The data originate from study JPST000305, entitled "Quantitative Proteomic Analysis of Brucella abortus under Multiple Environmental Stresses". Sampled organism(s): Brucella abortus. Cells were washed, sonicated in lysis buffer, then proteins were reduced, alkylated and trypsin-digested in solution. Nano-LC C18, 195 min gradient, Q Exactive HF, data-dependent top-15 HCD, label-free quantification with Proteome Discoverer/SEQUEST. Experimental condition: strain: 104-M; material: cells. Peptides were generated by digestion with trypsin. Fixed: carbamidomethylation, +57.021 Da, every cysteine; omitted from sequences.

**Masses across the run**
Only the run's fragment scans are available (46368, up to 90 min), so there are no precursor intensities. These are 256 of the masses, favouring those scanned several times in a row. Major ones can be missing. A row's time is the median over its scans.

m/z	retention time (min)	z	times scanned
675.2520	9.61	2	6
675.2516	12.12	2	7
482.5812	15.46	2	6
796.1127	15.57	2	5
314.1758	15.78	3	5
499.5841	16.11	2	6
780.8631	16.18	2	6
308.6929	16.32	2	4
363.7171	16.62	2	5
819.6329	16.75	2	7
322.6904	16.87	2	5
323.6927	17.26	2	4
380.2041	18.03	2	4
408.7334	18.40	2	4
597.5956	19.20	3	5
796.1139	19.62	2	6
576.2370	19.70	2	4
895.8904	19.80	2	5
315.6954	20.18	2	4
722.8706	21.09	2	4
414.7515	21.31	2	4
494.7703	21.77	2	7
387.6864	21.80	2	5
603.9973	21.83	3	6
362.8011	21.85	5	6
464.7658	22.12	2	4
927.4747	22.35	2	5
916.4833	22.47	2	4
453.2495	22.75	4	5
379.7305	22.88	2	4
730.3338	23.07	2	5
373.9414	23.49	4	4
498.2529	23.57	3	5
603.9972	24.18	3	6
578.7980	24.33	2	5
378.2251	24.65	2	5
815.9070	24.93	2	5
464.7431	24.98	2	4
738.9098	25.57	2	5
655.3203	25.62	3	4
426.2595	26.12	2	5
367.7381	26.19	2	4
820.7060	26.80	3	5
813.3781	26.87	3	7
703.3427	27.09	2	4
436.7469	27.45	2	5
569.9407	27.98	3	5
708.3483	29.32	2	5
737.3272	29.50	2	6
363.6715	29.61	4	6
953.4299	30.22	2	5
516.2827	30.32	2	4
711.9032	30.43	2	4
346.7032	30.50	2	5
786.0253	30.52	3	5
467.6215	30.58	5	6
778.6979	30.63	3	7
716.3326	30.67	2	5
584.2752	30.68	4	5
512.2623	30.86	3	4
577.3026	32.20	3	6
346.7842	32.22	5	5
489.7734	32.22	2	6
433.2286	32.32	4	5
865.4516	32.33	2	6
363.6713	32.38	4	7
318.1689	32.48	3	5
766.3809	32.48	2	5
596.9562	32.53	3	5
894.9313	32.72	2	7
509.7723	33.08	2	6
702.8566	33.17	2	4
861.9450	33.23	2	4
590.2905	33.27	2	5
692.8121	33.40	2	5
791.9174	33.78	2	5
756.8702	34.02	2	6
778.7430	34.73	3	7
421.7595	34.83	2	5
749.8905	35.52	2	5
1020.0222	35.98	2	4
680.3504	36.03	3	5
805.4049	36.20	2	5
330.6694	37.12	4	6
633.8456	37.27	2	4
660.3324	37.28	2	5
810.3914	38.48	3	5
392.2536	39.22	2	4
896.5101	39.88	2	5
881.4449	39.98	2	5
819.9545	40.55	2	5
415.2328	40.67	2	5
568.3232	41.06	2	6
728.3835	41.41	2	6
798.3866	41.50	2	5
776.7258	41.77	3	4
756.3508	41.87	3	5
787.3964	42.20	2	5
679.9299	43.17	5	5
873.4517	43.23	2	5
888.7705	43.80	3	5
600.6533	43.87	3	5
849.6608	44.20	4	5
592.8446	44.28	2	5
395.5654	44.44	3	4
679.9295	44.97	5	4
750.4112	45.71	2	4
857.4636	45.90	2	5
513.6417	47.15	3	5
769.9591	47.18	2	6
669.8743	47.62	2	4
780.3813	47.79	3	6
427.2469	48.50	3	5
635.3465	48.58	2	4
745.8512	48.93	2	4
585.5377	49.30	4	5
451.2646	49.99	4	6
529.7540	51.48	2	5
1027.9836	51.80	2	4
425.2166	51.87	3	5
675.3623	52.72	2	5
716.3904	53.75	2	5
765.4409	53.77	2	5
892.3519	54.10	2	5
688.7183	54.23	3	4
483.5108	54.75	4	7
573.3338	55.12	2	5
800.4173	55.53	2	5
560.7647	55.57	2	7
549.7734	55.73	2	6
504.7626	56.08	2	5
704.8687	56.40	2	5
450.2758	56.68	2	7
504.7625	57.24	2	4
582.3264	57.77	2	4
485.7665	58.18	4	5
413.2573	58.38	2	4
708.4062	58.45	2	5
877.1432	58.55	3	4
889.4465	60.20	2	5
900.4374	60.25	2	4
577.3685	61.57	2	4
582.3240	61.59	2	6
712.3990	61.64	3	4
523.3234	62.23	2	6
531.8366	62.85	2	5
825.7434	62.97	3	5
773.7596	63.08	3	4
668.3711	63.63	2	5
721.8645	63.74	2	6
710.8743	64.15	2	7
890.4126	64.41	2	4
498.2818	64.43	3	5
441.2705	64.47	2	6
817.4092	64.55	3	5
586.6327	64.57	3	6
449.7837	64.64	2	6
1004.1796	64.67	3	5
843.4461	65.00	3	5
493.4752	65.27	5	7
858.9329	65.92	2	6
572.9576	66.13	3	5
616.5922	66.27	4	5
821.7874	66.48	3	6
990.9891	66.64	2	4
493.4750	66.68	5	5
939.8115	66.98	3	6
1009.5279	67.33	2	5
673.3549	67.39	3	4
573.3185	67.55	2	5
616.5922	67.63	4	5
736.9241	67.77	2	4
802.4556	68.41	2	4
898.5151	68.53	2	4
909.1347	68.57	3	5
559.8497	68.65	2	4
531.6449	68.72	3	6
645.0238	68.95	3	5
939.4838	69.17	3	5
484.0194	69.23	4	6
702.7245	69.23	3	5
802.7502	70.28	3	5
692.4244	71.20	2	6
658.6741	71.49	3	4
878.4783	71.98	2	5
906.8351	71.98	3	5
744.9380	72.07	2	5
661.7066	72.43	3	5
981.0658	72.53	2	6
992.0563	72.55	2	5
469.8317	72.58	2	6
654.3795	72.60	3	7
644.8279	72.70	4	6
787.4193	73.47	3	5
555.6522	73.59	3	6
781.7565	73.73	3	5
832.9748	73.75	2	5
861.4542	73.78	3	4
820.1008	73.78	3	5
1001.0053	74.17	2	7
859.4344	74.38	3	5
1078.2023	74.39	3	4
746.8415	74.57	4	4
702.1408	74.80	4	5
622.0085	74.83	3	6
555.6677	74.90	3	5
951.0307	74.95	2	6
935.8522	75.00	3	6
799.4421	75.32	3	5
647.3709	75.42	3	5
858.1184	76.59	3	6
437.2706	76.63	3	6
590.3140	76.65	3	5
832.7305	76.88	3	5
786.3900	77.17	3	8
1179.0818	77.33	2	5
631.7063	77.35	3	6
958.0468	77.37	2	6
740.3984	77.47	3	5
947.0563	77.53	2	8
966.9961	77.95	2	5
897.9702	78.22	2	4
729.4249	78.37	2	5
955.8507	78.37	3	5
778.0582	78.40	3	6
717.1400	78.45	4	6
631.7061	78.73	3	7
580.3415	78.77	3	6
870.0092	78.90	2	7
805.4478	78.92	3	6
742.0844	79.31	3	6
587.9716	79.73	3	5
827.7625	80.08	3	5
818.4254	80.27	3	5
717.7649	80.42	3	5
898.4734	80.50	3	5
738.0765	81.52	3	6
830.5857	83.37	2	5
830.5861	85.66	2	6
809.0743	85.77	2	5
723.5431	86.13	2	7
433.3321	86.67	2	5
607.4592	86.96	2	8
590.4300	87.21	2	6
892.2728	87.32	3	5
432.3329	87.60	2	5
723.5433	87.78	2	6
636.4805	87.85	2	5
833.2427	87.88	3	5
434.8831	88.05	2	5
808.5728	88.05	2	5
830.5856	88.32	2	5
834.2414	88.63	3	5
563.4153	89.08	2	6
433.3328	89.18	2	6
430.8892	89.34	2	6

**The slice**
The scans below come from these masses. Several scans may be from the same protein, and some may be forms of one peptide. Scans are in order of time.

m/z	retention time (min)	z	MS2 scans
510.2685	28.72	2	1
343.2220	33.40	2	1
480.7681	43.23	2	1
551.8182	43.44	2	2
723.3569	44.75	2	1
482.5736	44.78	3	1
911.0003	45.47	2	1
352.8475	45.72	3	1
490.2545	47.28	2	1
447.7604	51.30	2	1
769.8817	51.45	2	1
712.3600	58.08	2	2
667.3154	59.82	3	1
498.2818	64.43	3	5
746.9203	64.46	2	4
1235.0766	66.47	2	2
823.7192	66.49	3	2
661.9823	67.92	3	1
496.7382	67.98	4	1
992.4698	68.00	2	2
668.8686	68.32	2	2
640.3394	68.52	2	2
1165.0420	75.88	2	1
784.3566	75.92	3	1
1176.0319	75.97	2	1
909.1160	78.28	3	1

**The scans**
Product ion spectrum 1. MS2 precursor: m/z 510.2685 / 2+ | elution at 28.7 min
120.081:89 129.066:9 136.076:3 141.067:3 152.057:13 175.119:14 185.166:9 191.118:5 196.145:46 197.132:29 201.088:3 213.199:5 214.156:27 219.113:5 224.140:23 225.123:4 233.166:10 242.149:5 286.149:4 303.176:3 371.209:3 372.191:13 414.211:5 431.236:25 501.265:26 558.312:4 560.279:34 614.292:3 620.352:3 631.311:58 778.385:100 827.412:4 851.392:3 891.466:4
Explained peaks:
  778.385 y6
  120.081 Imm-F
  631.311 y5
  560.279 y4
  214.156 a2
  501.265 precursor-H2O 2+
  431.236 y3
  224.140 b2-H2O
  175.119 y1
  372.191 b3-NH3
  219.113 int(FA)
  191.118 int(FA-CO)
  242.149 b2
  414.211 y3-NH3
  827.412 b7-H2O
  286.149 y2-NH3
  891.466 y7
  225.123 b2-NH3
  201.088 int(AE)
  371.209 b3-H2O
  614.292 y5-NH3
  303.176 y2
Proposed peptides:
* QLFAEQQR, 0.99
From: Glycosyl transferase, group 2 family protein (BruAb1_0945, Q57DH5)

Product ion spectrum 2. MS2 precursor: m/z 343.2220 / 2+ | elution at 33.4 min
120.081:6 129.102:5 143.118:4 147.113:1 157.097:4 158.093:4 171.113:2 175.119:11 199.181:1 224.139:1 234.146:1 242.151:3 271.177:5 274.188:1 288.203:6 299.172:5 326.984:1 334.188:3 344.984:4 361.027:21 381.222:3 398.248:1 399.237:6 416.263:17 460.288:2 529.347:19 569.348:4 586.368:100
Explained peaks:
  586.368 y6
  529.347 y5
  175.119 y1
  129.102 a2
  569.348 y6-NH3
  157.097 b2
  158.093 y1-NH3
  143.118 int(VA-CO)
  242.151 int(GAL)
  171.113 int(VA)
Proposed peptides:
* VGALVAR, 0.40
* VGLAVAR, 0.05
The peaks leave doubt about the order of one residue pair.
From: Transporter, LysE family (BruAb2_0181, Q579Q9), if the peptide is right

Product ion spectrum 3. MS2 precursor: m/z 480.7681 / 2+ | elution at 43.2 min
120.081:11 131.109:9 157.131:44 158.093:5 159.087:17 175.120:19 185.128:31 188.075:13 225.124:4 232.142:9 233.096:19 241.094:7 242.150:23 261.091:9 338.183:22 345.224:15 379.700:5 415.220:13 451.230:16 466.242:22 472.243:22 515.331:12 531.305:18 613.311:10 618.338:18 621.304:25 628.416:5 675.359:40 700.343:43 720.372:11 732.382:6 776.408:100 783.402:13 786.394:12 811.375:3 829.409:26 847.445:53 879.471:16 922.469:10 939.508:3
Explained peaks:
  776.408 y7
  847.445 y8
  675.359 y6
  185.128 b2
  338.183 y6 2+
  175.120 y1
  531.305 y4
  618.338 y5
  345.224 y3
  415.220 y8-H2O 2+
  232.142 y2
  379.700 y7-H2O 2+
  158.093 y1-NH3
Proposed peptides:
* IATGSWLGR, 0.99
From: Glycosyl transferase, group 2 family protein (BruAb1_0945, Q57DH5)

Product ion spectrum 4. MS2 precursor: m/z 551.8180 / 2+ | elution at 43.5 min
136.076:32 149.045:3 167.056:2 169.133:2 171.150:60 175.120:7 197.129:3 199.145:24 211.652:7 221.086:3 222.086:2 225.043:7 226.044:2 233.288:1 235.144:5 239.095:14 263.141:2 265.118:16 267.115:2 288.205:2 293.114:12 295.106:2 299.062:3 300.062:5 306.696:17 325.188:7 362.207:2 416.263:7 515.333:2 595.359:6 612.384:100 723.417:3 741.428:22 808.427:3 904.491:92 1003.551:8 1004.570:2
Explained peaks:
  612.384 y5
  904.491 y7
  171.150 a2
  136.076 Imm-Y
  199.145 b2
  741.428 y6
  306.696 y5 2+
  265.118 int(YE-CO)
  293.114 int(YE)
  1003.551 y8
  325.188 int(PVQ)
  416.263 y3
  175.120 y1
  595.359 y5-NH3
  235.144 int(VY-CO)
  197.129 int(PV)
  723.417 y6-H2O
  362.207 b3
  515.333 y4
  288.205 y2
  169.133 int(PV-CO)
  263.141 int(VY)
Proposed peptides:
* VVYEPVQLR, 0.99
From: NADH-quinone oxidoreductase subunit C (nuoC, Q57DU9)

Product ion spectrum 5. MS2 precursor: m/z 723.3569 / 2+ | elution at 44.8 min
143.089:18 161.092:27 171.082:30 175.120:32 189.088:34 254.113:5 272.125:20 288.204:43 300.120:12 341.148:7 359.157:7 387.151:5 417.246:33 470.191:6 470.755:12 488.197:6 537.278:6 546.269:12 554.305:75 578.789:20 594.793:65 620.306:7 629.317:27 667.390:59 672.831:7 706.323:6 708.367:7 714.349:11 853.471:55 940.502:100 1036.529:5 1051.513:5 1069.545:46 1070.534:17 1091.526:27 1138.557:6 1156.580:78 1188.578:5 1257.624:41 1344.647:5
Explained peaks:
  940.502 y7
  1156.580 y9
  554.305 y4
  667.390 y5
  853.471 y6
  1069.545 y8
  288.204 y2
  1257.624 y10
  189.088 b2
  417.246 y3
  175.120 y1
  629.317 y10 2+
  161.092 a2
  578.789 y9 2+
  272.125 b3-H2O
  470.755 y7 2+
  714.349 precursor-H2O 2+
  620.306 y10-H2O 2+
  359.157 b4-H2O
  672.831 y11 2+
  488.197 b5-H2O
  1138.557 y9-H2O
  537.278 y4-NH3
  1344.647 y11
Proposed peptides:
* TSTSESWLHEIR, 0.99
From: Glycosyl transferase, group 2 family protein (BruAb1_0945, Q57DH5)

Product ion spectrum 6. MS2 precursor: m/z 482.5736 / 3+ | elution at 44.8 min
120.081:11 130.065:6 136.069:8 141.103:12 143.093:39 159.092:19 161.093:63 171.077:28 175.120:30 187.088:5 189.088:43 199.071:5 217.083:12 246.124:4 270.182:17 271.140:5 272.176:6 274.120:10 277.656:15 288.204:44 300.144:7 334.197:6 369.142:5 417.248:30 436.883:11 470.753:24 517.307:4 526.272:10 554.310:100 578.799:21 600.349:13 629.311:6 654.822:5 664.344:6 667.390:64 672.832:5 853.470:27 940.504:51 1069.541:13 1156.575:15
The same neutral mass as scan 5, at another charge and at about the same time. The peaks in common include scan 5's y6, y7, y7 2+, y8, y9, y9 2+, y10 2+ and y11 2+.
Explained peaks:
  554.310 y4
  667.390 y5
  161.093 a2
  940.504 y7
  288.204 y2
  189.088 b2
  175.120 y1
  417.248 y3
  171.077 b2-H2O
  853.470 y6
  470.753 y7 2+
  578.799 y9 2+
  159.092 Imm-W
  277.656 y4 2+
  1156.575 y9
  1069.541 y8
  217.083 int(SE)
  526.272 y8-H2O 2+
  274.120 int(SW)
  629.311 y10 2+
  334.197 y5 2+
  199.071 int(SE-H2O)
  672.832 y11 2+
  246.124 int(SW-CO)
Proposed peptides:
* TSTSESWLHEIR, 0.99
From: Glycosyl transferase, group 2 family protein (BruAb1_0945, Q57DH5)

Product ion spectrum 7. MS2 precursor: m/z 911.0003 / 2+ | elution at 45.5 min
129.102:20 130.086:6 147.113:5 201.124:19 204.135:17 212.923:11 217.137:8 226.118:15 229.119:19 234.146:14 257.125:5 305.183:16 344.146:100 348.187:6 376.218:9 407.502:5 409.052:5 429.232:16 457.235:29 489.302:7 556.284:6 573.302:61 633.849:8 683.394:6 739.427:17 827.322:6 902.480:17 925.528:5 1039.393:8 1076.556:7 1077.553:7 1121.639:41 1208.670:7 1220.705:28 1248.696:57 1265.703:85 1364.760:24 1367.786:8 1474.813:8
Explained peaks:
  344.146 b3
  1265.703 y12
  573.302 y5
  1248.696 b12
  1121.639 y10
  457.235 b4
  1220.705 a12
  1364.760 y13
  129.102 y1-H2O
  201.124 a2
  229.119 b2
  739.427 y14 2+
  902.480 precursor-NH3 2+
  429.232 a4
  226.118 int(PQ)
  234.146 y2
  1208.670 y11
  556.284 y5-NH3
  348.187 y3
  130.086 y1-NH3
  925.528 y8
  147.113 y1
Proposed peptides:
* DLDLVGSPVRPVPQNSK, 0.99
From: Glycosyl transferase, group 2 family protein (BruAb1_0945, Q57DH5)

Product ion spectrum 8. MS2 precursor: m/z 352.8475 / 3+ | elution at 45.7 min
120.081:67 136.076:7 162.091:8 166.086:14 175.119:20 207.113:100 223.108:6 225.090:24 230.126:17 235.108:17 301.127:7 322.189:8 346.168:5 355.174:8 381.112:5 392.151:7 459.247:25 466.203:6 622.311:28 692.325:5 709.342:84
Explained peaks:
  207.113 int(SF-CO)
  709.342 y5
  120.081 Imm-F
  622.311 y4
  459.247 y3
  175.119 y1
  235.108 int(SF)
  230.126 y3 2+
  355.174 y5 2+
  322.189 y2
  136.076 Imm-Y
  692.325 y5-NH3
  346.168 y5-H2O 2+
Proposed peptides:
* ISFSYHFR, 0.99
From: Glycosyl transferase, group 2 family protein (BruAb1_0945, Q57DH5)

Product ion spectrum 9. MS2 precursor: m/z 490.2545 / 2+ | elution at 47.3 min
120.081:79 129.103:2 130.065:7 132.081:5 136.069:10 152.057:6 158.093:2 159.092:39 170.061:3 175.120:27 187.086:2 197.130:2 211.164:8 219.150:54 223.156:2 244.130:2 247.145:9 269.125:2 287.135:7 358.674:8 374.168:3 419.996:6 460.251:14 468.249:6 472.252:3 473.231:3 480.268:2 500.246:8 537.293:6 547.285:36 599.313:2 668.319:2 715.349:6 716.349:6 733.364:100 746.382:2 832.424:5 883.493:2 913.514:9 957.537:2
Explained peaks:
  733.364 y6
  120.081 Imm-F
  219.150 a2
  159.092 Imm-W
  547.285 y5
  175.120 y1
  460.251 y4
  247.145 b2
  358.674 y6-NH3 2+
  287.135 y2-NH3
  715.349 y6-H2O
  158.093 y1-NH3
  244.130 int(SGV)
Proposed peptides:
* FVWSGVER, 0.99
From: Glycosyl transferase, group 2 family protein (BruAb1_0945, Q57DH5)

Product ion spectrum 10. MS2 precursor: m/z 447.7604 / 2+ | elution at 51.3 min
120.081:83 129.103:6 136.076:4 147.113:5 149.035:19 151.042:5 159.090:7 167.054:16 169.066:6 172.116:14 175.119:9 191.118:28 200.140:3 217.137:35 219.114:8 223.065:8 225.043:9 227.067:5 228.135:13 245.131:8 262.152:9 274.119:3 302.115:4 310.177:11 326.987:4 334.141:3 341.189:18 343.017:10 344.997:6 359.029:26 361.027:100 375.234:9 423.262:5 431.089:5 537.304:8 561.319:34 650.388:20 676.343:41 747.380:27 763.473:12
Explained peaks:
  217.137 a2
  650.388 y5
  763.473 y6
  310.177 y2
  537.304 y4
  245.131 b2
  129.103 y1-H2O
  147.113 y1
  423.262 y3
  136.076 Imm-Y
Proposed peptides:
* MLINLYK, 0.99
From: Glycosyl transferase, group 2 family protein (BruAb1_0945, Q57DH5)
Likely interfering peptide: FADWLSR, 2+, precursor 447.73. Ions: y1 175.119, b2 219.114, y2 262.152, b3 334.141, y3 375.234, y4 561.319, y5 676.343, y6 747.380

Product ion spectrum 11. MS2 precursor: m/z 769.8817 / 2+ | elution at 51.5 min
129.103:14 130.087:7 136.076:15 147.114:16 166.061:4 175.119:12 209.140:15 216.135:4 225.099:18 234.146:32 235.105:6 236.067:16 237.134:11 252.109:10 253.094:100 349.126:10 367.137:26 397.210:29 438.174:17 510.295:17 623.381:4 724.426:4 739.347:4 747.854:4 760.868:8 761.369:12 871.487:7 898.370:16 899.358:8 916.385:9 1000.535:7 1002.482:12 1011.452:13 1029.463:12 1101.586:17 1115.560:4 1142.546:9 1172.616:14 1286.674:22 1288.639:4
Explained peaks:
  253.094 b2
  234.146 y2
  397.210 y3
  367.137 b3
  1286.674 y11
  225.099 a2
  1101.586 y9
  438.174 b4
  510.295 y4
  147.114 y1
  898.370 b8-H2O
  136.076 Imm-Y
  1172.616 y10
  129.103 y1-H2O
  1011.452 b9-H2O
  761.369 precursor-NH3 2+
  1029.463 b9
  252.109 int(HN)
  349.126 b3-H2O
  1142.546 b10
  916.385 b8
  760.868 precursor-H2O 2+
  899.358 b8-NH3
  130.087 y1-NH3
  871.487 y7
  1000.535 y8
  724.426 y6
  216.135 y2-H2O
  623.381 y5
Proposed peptides:
* DHNATEFTLLYSK, 0.99
From: Glycosyl transferase, group 2 family protein (BruAb1_0945, Q57DH5)

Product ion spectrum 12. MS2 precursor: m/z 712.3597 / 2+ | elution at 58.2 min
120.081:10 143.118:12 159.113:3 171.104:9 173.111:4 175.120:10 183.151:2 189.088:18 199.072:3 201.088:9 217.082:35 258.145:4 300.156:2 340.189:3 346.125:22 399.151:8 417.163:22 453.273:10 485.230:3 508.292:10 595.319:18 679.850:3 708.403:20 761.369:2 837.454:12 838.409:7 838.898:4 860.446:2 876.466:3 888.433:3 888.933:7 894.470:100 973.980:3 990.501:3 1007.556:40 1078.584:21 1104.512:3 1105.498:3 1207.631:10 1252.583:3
Explained peaks:
  894.470 y8
  1007.556 y9
  217.082 b2
  346.125 b3
  417.163 b4
  1078.584 y10
  708.403 y6
  189.088 a2
  595.319 y5
  837.454 y7
  508.292 y4
  1207.631 y11
  175.120 y1
  201.088 int(EA)
  399.151 b4-H2O
  258.145 int(LSG)
  199.072 b2-H2O
  876.466 y8-H2O
  300.156 int(LGE)
Proposed peptides:
* SEEALGELSGYIR, 0.99
From: NADH-quinone oxidoreductase subunit C (nuoC, Q57DU9)

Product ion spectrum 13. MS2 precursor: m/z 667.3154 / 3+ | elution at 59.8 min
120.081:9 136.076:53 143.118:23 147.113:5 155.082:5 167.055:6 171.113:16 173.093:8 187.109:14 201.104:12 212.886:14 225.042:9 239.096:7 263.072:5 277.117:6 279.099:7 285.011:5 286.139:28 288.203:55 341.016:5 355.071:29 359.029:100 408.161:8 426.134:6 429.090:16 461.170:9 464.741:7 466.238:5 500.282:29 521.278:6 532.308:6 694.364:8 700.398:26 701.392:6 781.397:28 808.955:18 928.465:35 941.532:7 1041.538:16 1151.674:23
Explained peaks:
  288.203 y2
  136.076 Imm-Y
  928.465 y8
  500.282 y4
  781.397 y7
  461.170 b4-H2O
  120.081 Imm-F
  173.093 a2
  694.364 y6
  464.741 y8 2+
  426.134 int(YDM[+15.9949])
  521.278 y9 2+
Proposed peptides:
* EAYDM[+15.9949]YGILFSGHPDLR, 0.90
From: NADH-quinone oxidoreductase subunit C (nuoC, Q57DU9)

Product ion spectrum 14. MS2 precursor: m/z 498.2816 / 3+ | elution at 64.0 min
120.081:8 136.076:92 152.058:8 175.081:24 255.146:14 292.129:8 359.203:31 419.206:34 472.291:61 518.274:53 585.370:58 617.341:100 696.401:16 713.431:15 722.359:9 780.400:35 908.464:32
Explained peaks:
  617.341 b5
  136.076 Imm-Y
  472.291 y4
  585.370 y5
  518.274 b4
  780.400 b6
  419.206 b3
  908.464 b7
  359.203 y3
  696.401 y6-NH3
  713.431 y6
  255.146 y2-NH3
  120.081 Imm-F
  292.129 int(YQ)
Proposed peptides:
* RFDVVYQLLSPR, 0.99
From: NADH-quinone oxidoreductase subunit C (nuoC, Q57DU9)

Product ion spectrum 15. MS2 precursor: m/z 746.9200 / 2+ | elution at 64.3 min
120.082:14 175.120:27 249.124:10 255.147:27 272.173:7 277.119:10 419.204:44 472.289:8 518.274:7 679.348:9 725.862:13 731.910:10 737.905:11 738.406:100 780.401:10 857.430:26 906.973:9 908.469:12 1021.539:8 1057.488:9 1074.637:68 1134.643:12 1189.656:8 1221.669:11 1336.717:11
Same neutral mass as scan 14, in a different charge state and at about the same time. Recurring here: that scan's b3, b4, b6, b7 and y4.
Explained peaks:
  738.406 precursor-NH3 2+
  1074.637 y9
  419.204 b3
  175.120 y1
  255.147 y2-NH3
  120.082 Imm-F
  908.469 b7
  1134.643 b9
  737.905 precursor-H2O 2+
  1336.717 y11
  1221.669 b10
  780.401 b6
  1189.656 y10
  1021.539 b8
  472.289 y4
  518.274 b4
  272.173 y2
Proposed peptides:
* RFDVVYQLLSPR, 0.99
From: NADH-quinone oxidoreductase subunit C (nuoC, Q57DU9)

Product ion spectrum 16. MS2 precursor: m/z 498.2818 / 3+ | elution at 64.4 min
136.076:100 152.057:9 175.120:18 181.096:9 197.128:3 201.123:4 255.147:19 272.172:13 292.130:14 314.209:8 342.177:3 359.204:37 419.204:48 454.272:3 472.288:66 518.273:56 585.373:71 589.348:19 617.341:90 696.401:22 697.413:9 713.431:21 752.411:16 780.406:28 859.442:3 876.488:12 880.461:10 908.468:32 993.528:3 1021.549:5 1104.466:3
Same precursor as scan 14 and at about the same time. Recurring here: that scan's b4, b5, b6, b7, y3, y4, y5 and y6.
Explained peaks:
  136.076 Imm-Y
  617.341 b5
  585.373 y5
  472.288 y4
  518.273 b4
  419.204 b3
  359.204 y3
  908.468 b7
  780.406 b6
  696.401 y6-NH3
  713.431 y6
  255.147 y2-NH3
  589.348 a5
  175.120 y1
  752.411 a6
  292.130 int(YQ)
  272.172 y2
  876.488 y7
  314.209 int(LLS)
  1021.549 b8
  201.123 int(LS)
  342.177 y3-NH3
Proposed peptides:
* RFDVVYQLLSPR, 0.99
From: NADH-quinone oxidoreductase subunit C (nuoC, Q57DU9)

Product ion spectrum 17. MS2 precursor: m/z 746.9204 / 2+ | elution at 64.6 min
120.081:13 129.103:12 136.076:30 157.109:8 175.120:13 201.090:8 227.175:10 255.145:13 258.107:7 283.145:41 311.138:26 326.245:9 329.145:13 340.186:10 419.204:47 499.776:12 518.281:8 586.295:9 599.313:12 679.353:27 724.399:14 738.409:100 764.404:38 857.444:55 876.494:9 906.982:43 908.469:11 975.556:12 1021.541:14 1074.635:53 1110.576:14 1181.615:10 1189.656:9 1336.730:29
Same precursor as scan 15 and at about the same time. Recurring here: that scan's b3, b4, b7, b8, y1, y9, y10 and y11.
Explained peaks:
  738.409 precursor-NH3 2+
  1074.635 y9
  419.204 b3
  136.076 Imm-Y
  1336.730 y11
  1021.541 b8
  120.081 Imm-F
  255.145 y2-NH3
  175.120 y1
  975.556 y8
  908.469 b7
  227.175 int(LL)
  876.494 y7
  1189.656 y10
  518.281 b4
  157.109 y1-H2O
Proposed peptides:
* RFDVVYQLLSPR, 0.99
From: NADH-quinone oxidoreductase subunit C (nuoC, Q57DU9)

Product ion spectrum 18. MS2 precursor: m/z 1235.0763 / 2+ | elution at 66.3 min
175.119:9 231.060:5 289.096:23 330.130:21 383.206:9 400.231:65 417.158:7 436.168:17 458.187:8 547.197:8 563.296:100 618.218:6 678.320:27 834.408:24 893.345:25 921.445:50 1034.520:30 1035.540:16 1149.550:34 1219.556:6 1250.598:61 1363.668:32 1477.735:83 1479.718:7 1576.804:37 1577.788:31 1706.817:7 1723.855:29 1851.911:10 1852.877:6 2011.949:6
Explained peaks:
  563.296 y4
  1477.735 y13
  400.231 y3
  1250.598 y11
  921.445 y8
  1576.804 y14
  1149.550 y10
  1363.668 y12
  1034.520 y9
  1723.855 y15
  678.320 y5
  893.345 b7
  834.408 y7
  289.096 int(QC)
  330.130 b3
  1851.911 y16
  383.206 y3-NH3
  175.119 y1
  458.187 b4
  1706.817 y15-NH3
  417.158 int(QCQ)
  1219.556 b10
  2011.949 y17
  618.218 b5
  231.060 b2
Proposed peptides:
* DDVQCQFVNLTDISGVDYPQR, 0.99
From: NADH-quinone oxidoreductase subunit C (nuoC, Q57DU9)

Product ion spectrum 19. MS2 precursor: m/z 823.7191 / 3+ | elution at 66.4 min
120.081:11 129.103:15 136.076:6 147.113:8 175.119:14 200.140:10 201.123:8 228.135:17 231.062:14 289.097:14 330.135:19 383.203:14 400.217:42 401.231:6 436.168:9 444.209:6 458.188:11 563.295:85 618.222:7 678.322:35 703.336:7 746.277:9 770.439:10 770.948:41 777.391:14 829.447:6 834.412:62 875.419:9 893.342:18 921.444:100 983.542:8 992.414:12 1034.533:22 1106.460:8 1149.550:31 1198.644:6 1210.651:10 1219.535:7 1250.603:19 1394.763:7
The same neutral mass as scan 18, at another charge and at about the same time. Recurring here: scan 18's y1, y4, y5, y7, y8, y9, y10 and y11.
Explained peaks:
  921.444 y8
  563.295 y4
  834.412 y7
  678.322 y5
  1149.550 y10
  1034.533 y9
  330.135 b3
  1250.603 y11
  893.342 b7
  228.135 int(VQ)
  777.391 y6
  383.203 y3-NH3
  175.119 y1
  231.062 b2
  289.097 int(QC)
  992.414 b8
  120.081 Imm-F
  458.188 b4
  200.140 int(VQ-CO)
  746.277 b6
  436.168 int(CQF)
  201.123 int(IS)
  1106.460 b9
  1219.535 b10
  618.222 b5
  136.076 Imm-Y
  444.209 int(NLTD)
Proposed peptides:
* DDVQCQFVNLTDISGVDYPQR, 0.99
From: NADH-quinone oxidoreductase subunit C (nuoC, Q57DU9)

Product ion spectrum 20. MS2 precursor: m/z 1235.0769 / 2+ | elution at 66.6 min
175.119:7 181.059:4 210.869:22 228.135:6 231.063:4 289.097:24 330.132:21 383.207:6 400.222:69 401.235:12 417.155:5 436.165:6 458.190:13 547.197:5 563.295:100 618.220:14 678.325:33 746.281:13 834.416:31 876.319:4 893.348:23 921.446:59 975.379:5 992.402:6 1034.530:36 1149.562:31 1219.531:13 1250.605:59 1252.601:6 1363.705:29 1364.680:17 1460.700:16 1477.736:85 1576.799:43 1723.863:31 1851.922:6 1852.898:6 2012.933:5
Same precursor as scan 18 and at about the same time. Shared peaks include that scan's y8, y9, y10, y11, y13, y14, y15 and y16.
Explained peaks:
  563.295 y4
  1477.736 y13
  921.446 y8
  1250.605 y11
  1576.799 y14
  1034.530 y9
  678.325 y5
  1723.863 y15
  834.416 y7
  1149.562 y10
  1363.705 y12
  289.097 int(QC)
  893.348 b7
  330.132 b3
  1460.700 y13-NH3
  618.220 b5
  458.190 b4
  1219.531 b10
  746.281 b6
  175.119 y1
  228.135 int(VQ)
  436.165 int(CQF)
  383.207 y3-NH3
  1851.922 y16
  417.155 int(QCQ)
  975.379 b8-NH3
  231.063 b2
  876.319 b7-NH3
Proposed peptides:
* DDVQCQFVNLTDISGVDYPQR, 0.99
From: NADH-quinone oxidoreductase subunit C (nuoC, Q57DU9)

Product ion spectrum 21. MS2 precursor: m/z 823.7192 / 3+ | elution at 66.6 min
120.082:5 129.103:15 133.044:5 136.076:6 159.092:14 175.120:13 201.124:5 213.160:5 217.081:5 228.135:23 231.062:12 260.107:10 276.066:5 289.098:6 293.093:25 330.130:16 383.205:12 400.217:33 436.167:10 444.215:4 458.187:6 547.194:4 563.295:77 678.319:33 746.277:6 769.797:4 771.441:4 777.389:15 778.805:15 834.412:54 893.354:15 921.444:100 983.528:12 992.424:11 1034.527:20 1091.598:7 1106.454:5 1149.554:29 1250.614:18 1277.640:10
Same precursor as scan 19 and at about the same time. Shared peaks include scan 19's y4, y5, y6, y7, y8, y9, y10 and y11.
Explained peaks:
  921.444 y8
  563.295 y4
  834.412 y7
  678.319 y5
  1149.554 y10
  228.135 int(VQ)
  1034.527 y9
  1250.614 y11
  330.130 b3
  777.389 y6
  893.354 b7
  175.120 y1
  383.205 y3-NH3
  231.062 b2
  992.424 b8
  436.167 int(CQF)
  289.098 int(QC)
  746.277 b6
  458.187 b4
  136.076 Imm-Y
  120.082 Imm-F
  201.124 int(IS)
  1106.454 b9
  133.044 Imm-C(cam)
  217.081 int(TD)
Proposed peptides:
* DDVQCQFVNLTDISGVDYPQR, 0.99
From: NADH-quinone oxidoreductase subunit C (nuoC, Q57DU9)

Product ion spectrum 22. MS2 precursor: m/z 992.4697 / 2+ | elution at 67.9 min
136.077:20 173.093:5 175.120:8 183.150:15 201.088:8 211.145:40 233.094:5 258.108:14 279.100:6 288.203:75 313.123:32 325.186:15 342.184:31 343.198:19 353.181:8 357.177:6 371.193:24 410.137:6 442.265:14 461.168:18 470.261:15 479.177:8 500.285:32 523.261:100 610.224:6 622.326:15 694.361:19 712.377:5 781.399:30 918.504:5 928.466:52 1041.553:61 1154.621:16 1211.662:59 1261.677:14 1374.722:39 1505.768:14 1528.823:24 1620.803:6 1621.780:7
Against scan 13, the neutral mass is about 16.00 Da lighter. The peaks in common include scan 13's y2, y4, y6, y7 and y8.
Explained peaks:
  288.203 y2
  1041.553 y9
  1211.662 y11
  928.466 y8
  1374.722 y12
  500.285 y4
  781.399 y7
  136.077 Imm-Y
  694.361 y6
  461.168 b4-H2O
  1154.621 y10
  1505.768 y13
  479.177 b4
  201.088 b2
  175.120 y1
  410.137 int(YDM)
  279.100 int(YD)
  610.224 b5
  1620.803 y14
  173.093 a2
Proposed peptides:
* EAYDMYGILFSGHPDLR, 0.99
From: NADH-quinone oxidoreductase subunit C (nuoC, Q57DU9)

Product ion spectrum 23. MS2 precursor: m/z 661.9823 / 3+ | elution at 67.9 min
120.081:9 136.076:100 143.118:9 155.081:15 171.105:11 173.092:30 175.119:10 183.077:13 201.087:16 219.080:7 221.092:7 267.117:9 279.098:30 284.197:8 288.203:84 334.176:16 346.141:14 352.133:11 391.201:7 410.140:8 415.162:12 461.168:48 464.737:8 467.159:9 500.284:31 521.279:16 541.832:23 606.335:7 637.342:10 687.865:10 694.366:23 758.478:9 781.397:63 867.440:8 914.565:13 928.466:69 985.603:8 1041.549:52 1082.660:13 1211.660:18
Same neutral mass as scan 22, at another charge and at about the same time. Recurring here: scan 22's y1, y2, y4, y6, y7, y8, y9 and y11.
Explained peaks:
  136.076 Imm-Y
  288.203 y2
  928.466 y8
  781.397 y7
  1041.549 y9
  461.168 b4-H2O
  500.284 y4
  279.098 int(YD)
  173.092 a2
  694.366 y6
  1211.660 y11
  201.087 b2
  334.176 int(YGI)
  521.279 y9 2+
  346.141 b3-H2O
  183.077 b2-H2O
  352.133 int(MYG)
  687.865 y12 2+
  175.119 y1
  637.342 y5
  120.081 Imm-F
  467.159 int(DMYG)
  464.737 y8 2+
  284.197 int(GIL)
  410.140 int(YDM)
  606.335 y11 2+
  391.201 y7 2+
  221.092 int(YG)
Proposed peptides:
* EAYDMYGILFSGHPDLR, 0.99
From: NADH-quinone oxidoreductase subunit C (nuoC, Q57DU9)
Likely interfering peptide: AGIPAGVLQIVTGK, 2+, precursor 662.40. Ions: y7 758.478, y9 914.565, y10 985.603, y11 1082.660

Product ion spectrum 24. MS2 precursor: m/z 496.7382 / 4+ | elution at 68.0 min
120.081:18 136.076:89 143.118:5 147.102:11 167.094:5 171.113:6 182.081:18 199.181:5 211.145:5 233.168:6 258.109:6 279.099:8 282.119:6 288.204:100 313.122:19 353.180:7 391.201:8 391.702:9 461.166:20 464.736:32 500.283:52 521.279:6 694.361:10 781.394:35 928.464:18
Same neutral mass as scan 22, at another charge and at about the same time. Recurring here: that scan's y2, y4, y6, y7 and y8.
Explained peaks:
  288.204 y2
  136.076 Imm-Y
  500.283 y4
  781.394 y7
  464.736 y8 2+
  461.166 b4-H2O
  120.081 Imm-F
  928.464 y8
  694.361 y6
  279.099 int(YD)
  391.201 y7 2+
  282.119 int(SGH)
  521.279 y9 2+
  171.113 int(GI)
  143.118 int(GI-CO)
Proposed peptides:
* EAYDMYGILFSGHPDLR, 0.90
From: NADH-quinone oxidoreductase subunit C (nuoC, Q57DU9)

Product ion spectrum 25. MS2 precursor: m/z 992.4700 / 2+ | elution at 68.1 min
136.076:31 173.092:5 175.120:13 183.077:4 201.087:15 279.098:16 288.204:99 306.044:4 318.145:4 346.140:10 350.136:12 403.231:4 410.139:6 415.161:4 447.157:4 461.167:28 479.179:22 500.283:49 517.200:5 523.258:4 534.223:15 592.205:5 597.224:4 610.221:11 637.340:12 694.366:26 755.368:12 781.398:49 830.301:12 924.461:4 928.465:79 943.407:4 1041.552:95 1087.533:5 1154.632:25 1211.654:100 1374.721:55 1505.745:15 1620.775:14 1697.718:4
The same neutral mass as scan 23, at another charge and at about the same time. The peaks in common include scan 23's y2, y4, y5, y6, y7, y8, y9 and y11.
Explained peaks:
  1211.654 y11
  288.204 y2
  1041.552 y9
  928.465 y8
  1374.721 y12
  500.283 y4
  781.398 y7
  136.076 Imm-Y
  461.167 b4-H2O
  694.366 y6
  1154.632 y10
  479.179 b4
  279.098 int(YD)
  201.087 b2
  1505.745 y13
  1620.775 y14
  175.120 y1
  637.340 y5
  830.301 b7
  350.136 int(AYD)
  610.221 b5
  346.140 b3-H2O
  410.139 int(YDM)
  592.205 b5-H2O
  173.092 a2
  183.077 b2-H2O
  403.231 y3
Proposed peptides:
* EAYDMYGILFSGHPDLR, 0.99
From: NADH-quinone oxidoreductase subunit C (nuoC, Q57DU9)

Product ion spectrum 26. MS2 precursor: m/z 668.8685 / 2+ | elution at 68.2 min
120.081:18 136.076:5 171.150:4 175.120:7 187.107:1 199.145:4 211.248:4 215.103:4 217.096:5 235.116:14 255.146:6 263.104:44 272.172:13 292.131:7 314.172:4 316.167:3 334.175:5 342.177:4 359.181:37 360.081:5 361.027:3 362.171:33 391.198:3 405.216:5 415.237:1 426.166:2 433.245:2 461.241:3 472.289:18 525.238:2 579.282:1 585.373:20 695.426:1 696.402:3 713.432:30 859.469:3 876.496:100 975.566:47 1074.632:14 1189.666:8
Compared with scan 14, this peptide measures about 156.10 Da lighter. Shared peaks include that scan's y4, y5 and y6. Moved by the same mass: that scan's b3 to 263.104 (b2 here), b4 to 362.171 (b3 here), b5 to 461.241 (b4 here).
Explained peaks:
  876.496 y7
  975.566 y8
  263.104 b2
  362.171 b3
  713.432 y6
  585.373 y5
  120.081 Imm-F
  472.289 y4
  1074.632 y9
  272.172 y2
  1189.666 y10
  175.120 y1
  292.131 int(YQ)
  255.146 y2-NH3
  334.175 a3
  405.216 int(YQL)
  136.076 Imm-Y
  171.150 int(VV-CO)
  314.172 int(DVV)
  215.103 int(DV)
  342.177 y3-NH3
  199.145 int(VV)
  696.402 y6-NH3
  859.469 y7-NH3
  391.198 int(VYQ)
  461.241 b4
  433.245 a4
  695.426 y6-H2O
  187.107 int(DV-CO)
Proposed peptides:
* FDVVYQLLSPR, 0.99
From: NADH-quinone oxidoreductase subunit C (nuoC, Q57DU9)

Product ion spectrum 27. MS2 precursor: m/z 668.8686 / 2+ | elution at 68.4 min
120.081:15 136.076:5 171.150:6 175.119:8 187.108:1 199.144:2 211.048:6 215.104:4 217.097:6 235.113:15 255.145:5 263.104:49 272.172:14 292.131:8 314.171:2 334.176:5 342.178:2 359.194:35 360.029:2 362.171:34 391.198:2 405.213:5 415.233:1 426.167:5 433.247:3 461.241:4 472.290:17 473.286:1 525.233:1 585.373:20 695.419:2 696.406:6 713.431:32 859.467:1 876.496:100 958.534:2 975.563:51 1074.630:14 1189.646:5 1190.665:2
Same precursor as scan 26 and at about the same time. Recurring here: scan 26's y1, y2, y4, y5, y6, y7, y8 and y9.
Explained peaks:
  876.496 y7
  975.563 y8
  263.104 b2
  362.171 b3
  713.431 y6
  585.373 y5
  472.290 y4
  120.081 Imm-F
  272.172 y2
  1074.630 y9
  292.131 int(YQ)
  175.119 y1
  696.406 y6-NH3
  171.150 int(VV-CO)
  255.145 y2-NH3
  405.213 int(YQL)
  136.076 Imm-Y
  334.176 a3
  215.104 int(DV)
  461.241 b4
  433.247 a4
  314.171 int(DVV)
  199.144 int(VV)
  391.198 int(VYQ)
  342.178 y3-NH3
  958.534 y8-NH3
  695.419 y6-H2O
  187.108 int(DV-CO)
  859.467 y7-NH3
Proposed peptides:
* FDVVYQLLSPR, 0.99
From: NADH-quinone oxidoreductase subunit C (nuoC, Q57DU9)

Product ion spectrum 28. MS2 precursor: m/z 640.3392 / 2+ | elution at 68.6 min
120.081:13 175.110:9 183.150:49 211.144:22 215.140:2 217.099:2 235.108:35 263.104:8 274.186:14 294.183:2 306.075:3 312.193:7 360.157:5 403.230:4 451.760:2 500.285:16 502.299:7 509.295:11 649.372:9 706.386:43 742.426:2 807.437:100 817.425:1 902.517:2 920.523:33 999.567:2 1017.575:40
Explained peaks:
  807.437 y7
  183.150 int(PL-CO)
  706.386 y6
  1017.575 y9
  235.108 a2
  920.523 y8
  211.144 int(PL)
  500.285 y9-H2O 2+
  274.186 y2
  120.081 Imm-F
  509.295 y9 2+
  649.372 y5
  263.104 b2
  312.193 int(PLT)
  502.299 y4
  360.157 b3
  403.230 y3
  902.517 y8-H2O
  294.183 int(PLT-H2O)
  451.760 y8-H2O 2+
  215.140 int(LT)
  999.567 y9-H2O
Proposed peptides:
* DFPLTGFVEVR, 0.99
From: NADH-quinone oxidoreductase subunit C (nuoC, Q57DU9)

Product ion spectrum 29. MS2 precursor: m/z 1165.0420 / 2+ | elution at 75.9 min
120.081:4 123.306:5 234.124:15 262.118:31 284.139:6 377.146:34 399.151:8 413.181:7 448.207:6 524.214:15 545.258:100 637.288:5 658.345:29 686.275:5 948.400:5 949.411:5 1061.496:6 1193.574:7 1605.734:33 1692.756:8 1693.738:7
Explained peaks:
  545.258 y5
  377.146 b3
  1605.734 y14
  262.118 b2
  658.345 y6
  524.214 b4
  234.124 a2
  399.151 int(PGDE)
  1692.756 y15
  413.181 int(PWE)
  1193.574 y11
  284.139 int(PW)
  448.207 y4
  637.288 b5
  686.275 int(PWEGTD)
  120.081 Imm-F
Proposed peptides:
* NFDFLSPWEGTDYVLPGDEK, 0.90
From: NADH-quinone oxidoreductase subunit C (nuoC, Q57DU9)

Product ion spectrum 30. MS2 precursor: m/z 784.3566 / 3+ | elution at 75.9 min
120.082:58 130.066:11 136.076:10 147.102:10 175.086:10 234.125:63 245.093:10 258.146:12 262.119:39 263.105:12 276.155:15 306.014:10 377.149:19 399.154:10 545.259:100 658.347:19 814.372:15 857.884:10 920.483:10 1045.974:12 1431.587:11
Explained peaks:
  545.259 y5
  234.125 a2
  120.082 Imm-F
  262.119 b2
  658.347 y6
  377.149 b3
  814.372 y14 2+
  276.155 y2
  263.105 int(FD)
  258.146 y2-H2O
  1431.587 b12
  130.066 y2-NH3 2+
  920.483 y8
  857.884 y15 2+
  399.154 int(PGDE)
  245.093 b2-NH3
  136.076 Imm-Y
Proposed peptides:
* NFDFLSPWEGTDYVLPGDEK with a sodium ion in place of a proton (+21.982 Da); the site is not settled, 0.40
From: NADH-quinone oxidoreductase subunit C (nuoC, Q57DU9), if the peptide is right

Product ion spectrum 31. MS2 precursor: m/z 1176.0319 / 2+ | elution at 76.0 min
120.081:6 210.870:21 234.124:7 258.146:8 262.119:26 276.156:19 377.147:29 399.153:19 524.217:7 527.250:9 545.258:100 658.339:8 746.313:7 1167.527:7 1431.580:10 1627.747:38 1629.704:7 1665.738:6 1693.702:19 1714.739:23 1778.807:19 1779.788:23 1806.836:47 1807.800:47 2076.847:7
Explained peaks:
  545.258 y5
  1627.747 y14
  377.147 b3
  262.119 b2
  1714.739 y15
  1693.702 b14
  399.153 int(PGDE)
  276.156 y2
  1431.580 b12
  527.250 y5-H2O
  658.339 y6
  258.146 y2-H2O
  524.217 b4
  1167.527 precursor-NH3 2+
  234.124 a2
  120.081 Imm-F
Proposed peptides:
* NFDFLSPWEGTDYVLPGDEK with a sodium ion in place of a proton (+21.982 Da) (unlocalised), 0.40
From: NADH-quinone oxidoreductase subunit C (nuoC, Q57DU9), if the peptide is right

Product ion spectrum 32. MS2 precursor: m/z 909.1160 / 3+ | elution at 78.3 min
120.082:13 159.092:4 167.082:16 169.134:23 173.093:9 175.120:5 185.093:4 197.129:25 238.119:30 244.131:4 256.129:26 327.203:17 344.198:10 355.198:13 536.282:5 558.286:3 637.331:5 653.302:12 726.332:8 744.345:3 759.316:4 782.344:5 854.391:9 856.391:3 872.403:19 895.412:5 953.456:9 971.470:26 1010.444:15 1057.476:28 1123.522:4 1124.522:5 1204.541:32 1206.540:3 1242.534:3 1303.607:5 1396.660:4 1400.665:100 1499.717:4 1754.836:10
Explained peaks:
  1400.665 y11
  1204.541 y9
  238.119 int(PSA-H2O)
  1057.476 y8
  971.470 b9
  256.129 int(PSA)
  197.129 int(VP)
  169.134 int(VP-CO)
  872.403 b8
  167.082 int(PS-H2O)
  355.198 int(VPSA)
  120.082 Imm-F
  653.302 y4
  344.198 int(PVF)
  1754.836 y15
  854.391 b8-H2O
  953.456 b9-H2O
  175.120 y1
  1303.607 y10
  782.344 y5
  185.093 int(PS)
  159.092 Imm-W
  1499.717 y12
  759.316 b7
Proposed peptides:
* VQADEDTLVPSAVPVFFGAEWYER, 0.90
From: NADH-quinone oxidoreductase subunit C (nuoC, Q57DU9)

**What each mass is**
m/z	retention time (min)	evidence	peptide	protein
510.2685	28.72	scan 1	QLFAEQQR	Glycosyl transferase, group 2 family protein (Q57DH5)
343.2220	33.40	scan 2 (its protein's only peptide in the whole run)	VGALVAR (only a guess)	Transporter, LysE family (Q579Q9), if the peptide is right (rests on one peptide)
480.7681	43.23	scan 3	IATGSWLGR	Glycosyl transferase, group 2 family protein (Q57DH5)
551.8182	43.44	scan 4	VVYEPVQLR	nuoC
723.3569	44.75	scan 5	TSTSESWLHEIR	Glycosyl transferase, group 2 family protein (Q57DH5)
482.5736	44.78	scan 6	TSTSESWLHEIR	Glycosyl transferase, group 2 family protein (Q57DH5)
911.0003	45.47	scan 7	DLDLVGSPVRPVPQNSK	Glycosyl transferase, group 2 family protein (Q57DH5)
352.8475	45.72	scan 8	ISFSYHFR	Glycosyl transferase, group 2 family protein (Q57DH5)
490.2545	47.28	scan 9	FVWSGVER	Glycosyl transferase, group 2 family protein (Q57DH5)
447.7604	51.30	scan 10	MLINLYK	Glycosyl transferase, group 2 family protein (Q57DH5)
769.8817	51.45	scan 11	DHNATEFTLLYSK	Glycosyl transferase, group 2 family protein (Q57DH5)
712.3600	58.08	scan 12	SEEALGELSGYIR	nuoC
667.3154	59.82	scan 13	EAYDM[+15.9949]YGILFSGHPDLR	nuoC
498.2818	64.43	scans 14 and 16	RFDVVYQLLSPR	nuoC
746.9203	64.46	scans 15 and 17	RFDVVYQLLSPR	nuoC
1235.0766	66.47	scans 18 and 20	DDVQCQFVNLTDISGVDYPQR	nuoC
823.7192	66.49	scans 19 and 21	DDVQCQFVNLTDISGVDYPQR	nuoC
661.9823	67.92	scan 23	EAYDMYGILFSGHPDLR	nuoC
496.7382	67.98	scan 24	EAYDMYGILFSGHPDLR	nuoC
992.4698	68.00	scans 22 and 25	EAYDMYGILFSGHPDLR	nuoC
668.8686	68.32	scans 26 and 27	FDVVYQLLSPR	nuoC
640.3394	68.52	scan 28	DFPLTGFVEVR	nuoC
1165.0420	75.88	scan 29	NFDFLSPWEGTDYVLPGDEK	nuoC
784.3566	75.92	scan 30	NFDFLSPWEGTDYVLPGDEK and a sodium ion in place of a proton (+21.982 Da), position not fixed by the fragments (only a guess)	nuoC, if the peptide is right
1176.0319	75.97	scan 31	NFDFLSPWEGTDYVLPGDEK and a sodium ion in place of a proton (+21.982 Da), position not fixed by the fragments (only a guess)	nuoC, if the peptide is right
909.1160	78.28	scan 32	VQADEDTLVPSAVPVFFGAEWYER	nuoC

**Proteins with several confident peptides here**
- Scans 1, 3, 5, 6, 7, 8, 9, 10 and 11: 8 peptides of Glycosyl transferase, group 2 family protein (BruAb1_0945, Q57DH5). These scans cover residues 18-24, 47-58, 111-118, 120-136, 143-150, 173-181, 234-241 and 245-257 of its 323 residues.
- Scans 4, 12, 13, 14, 15, 16, 17, 18, 19, 20, 21, 22, 23, 24, 25, 26, 27, 28, 29 and 32: 9 peptides of NADH-quinone oxidoreductase subunit C (nuoC, Q57DU9). These scans cover residues 2-14, 49-69, 72-83, 92-132, 148-158, 166-174 and 179-198 of its 202 residues. Scans 30 and 31 may belong here too.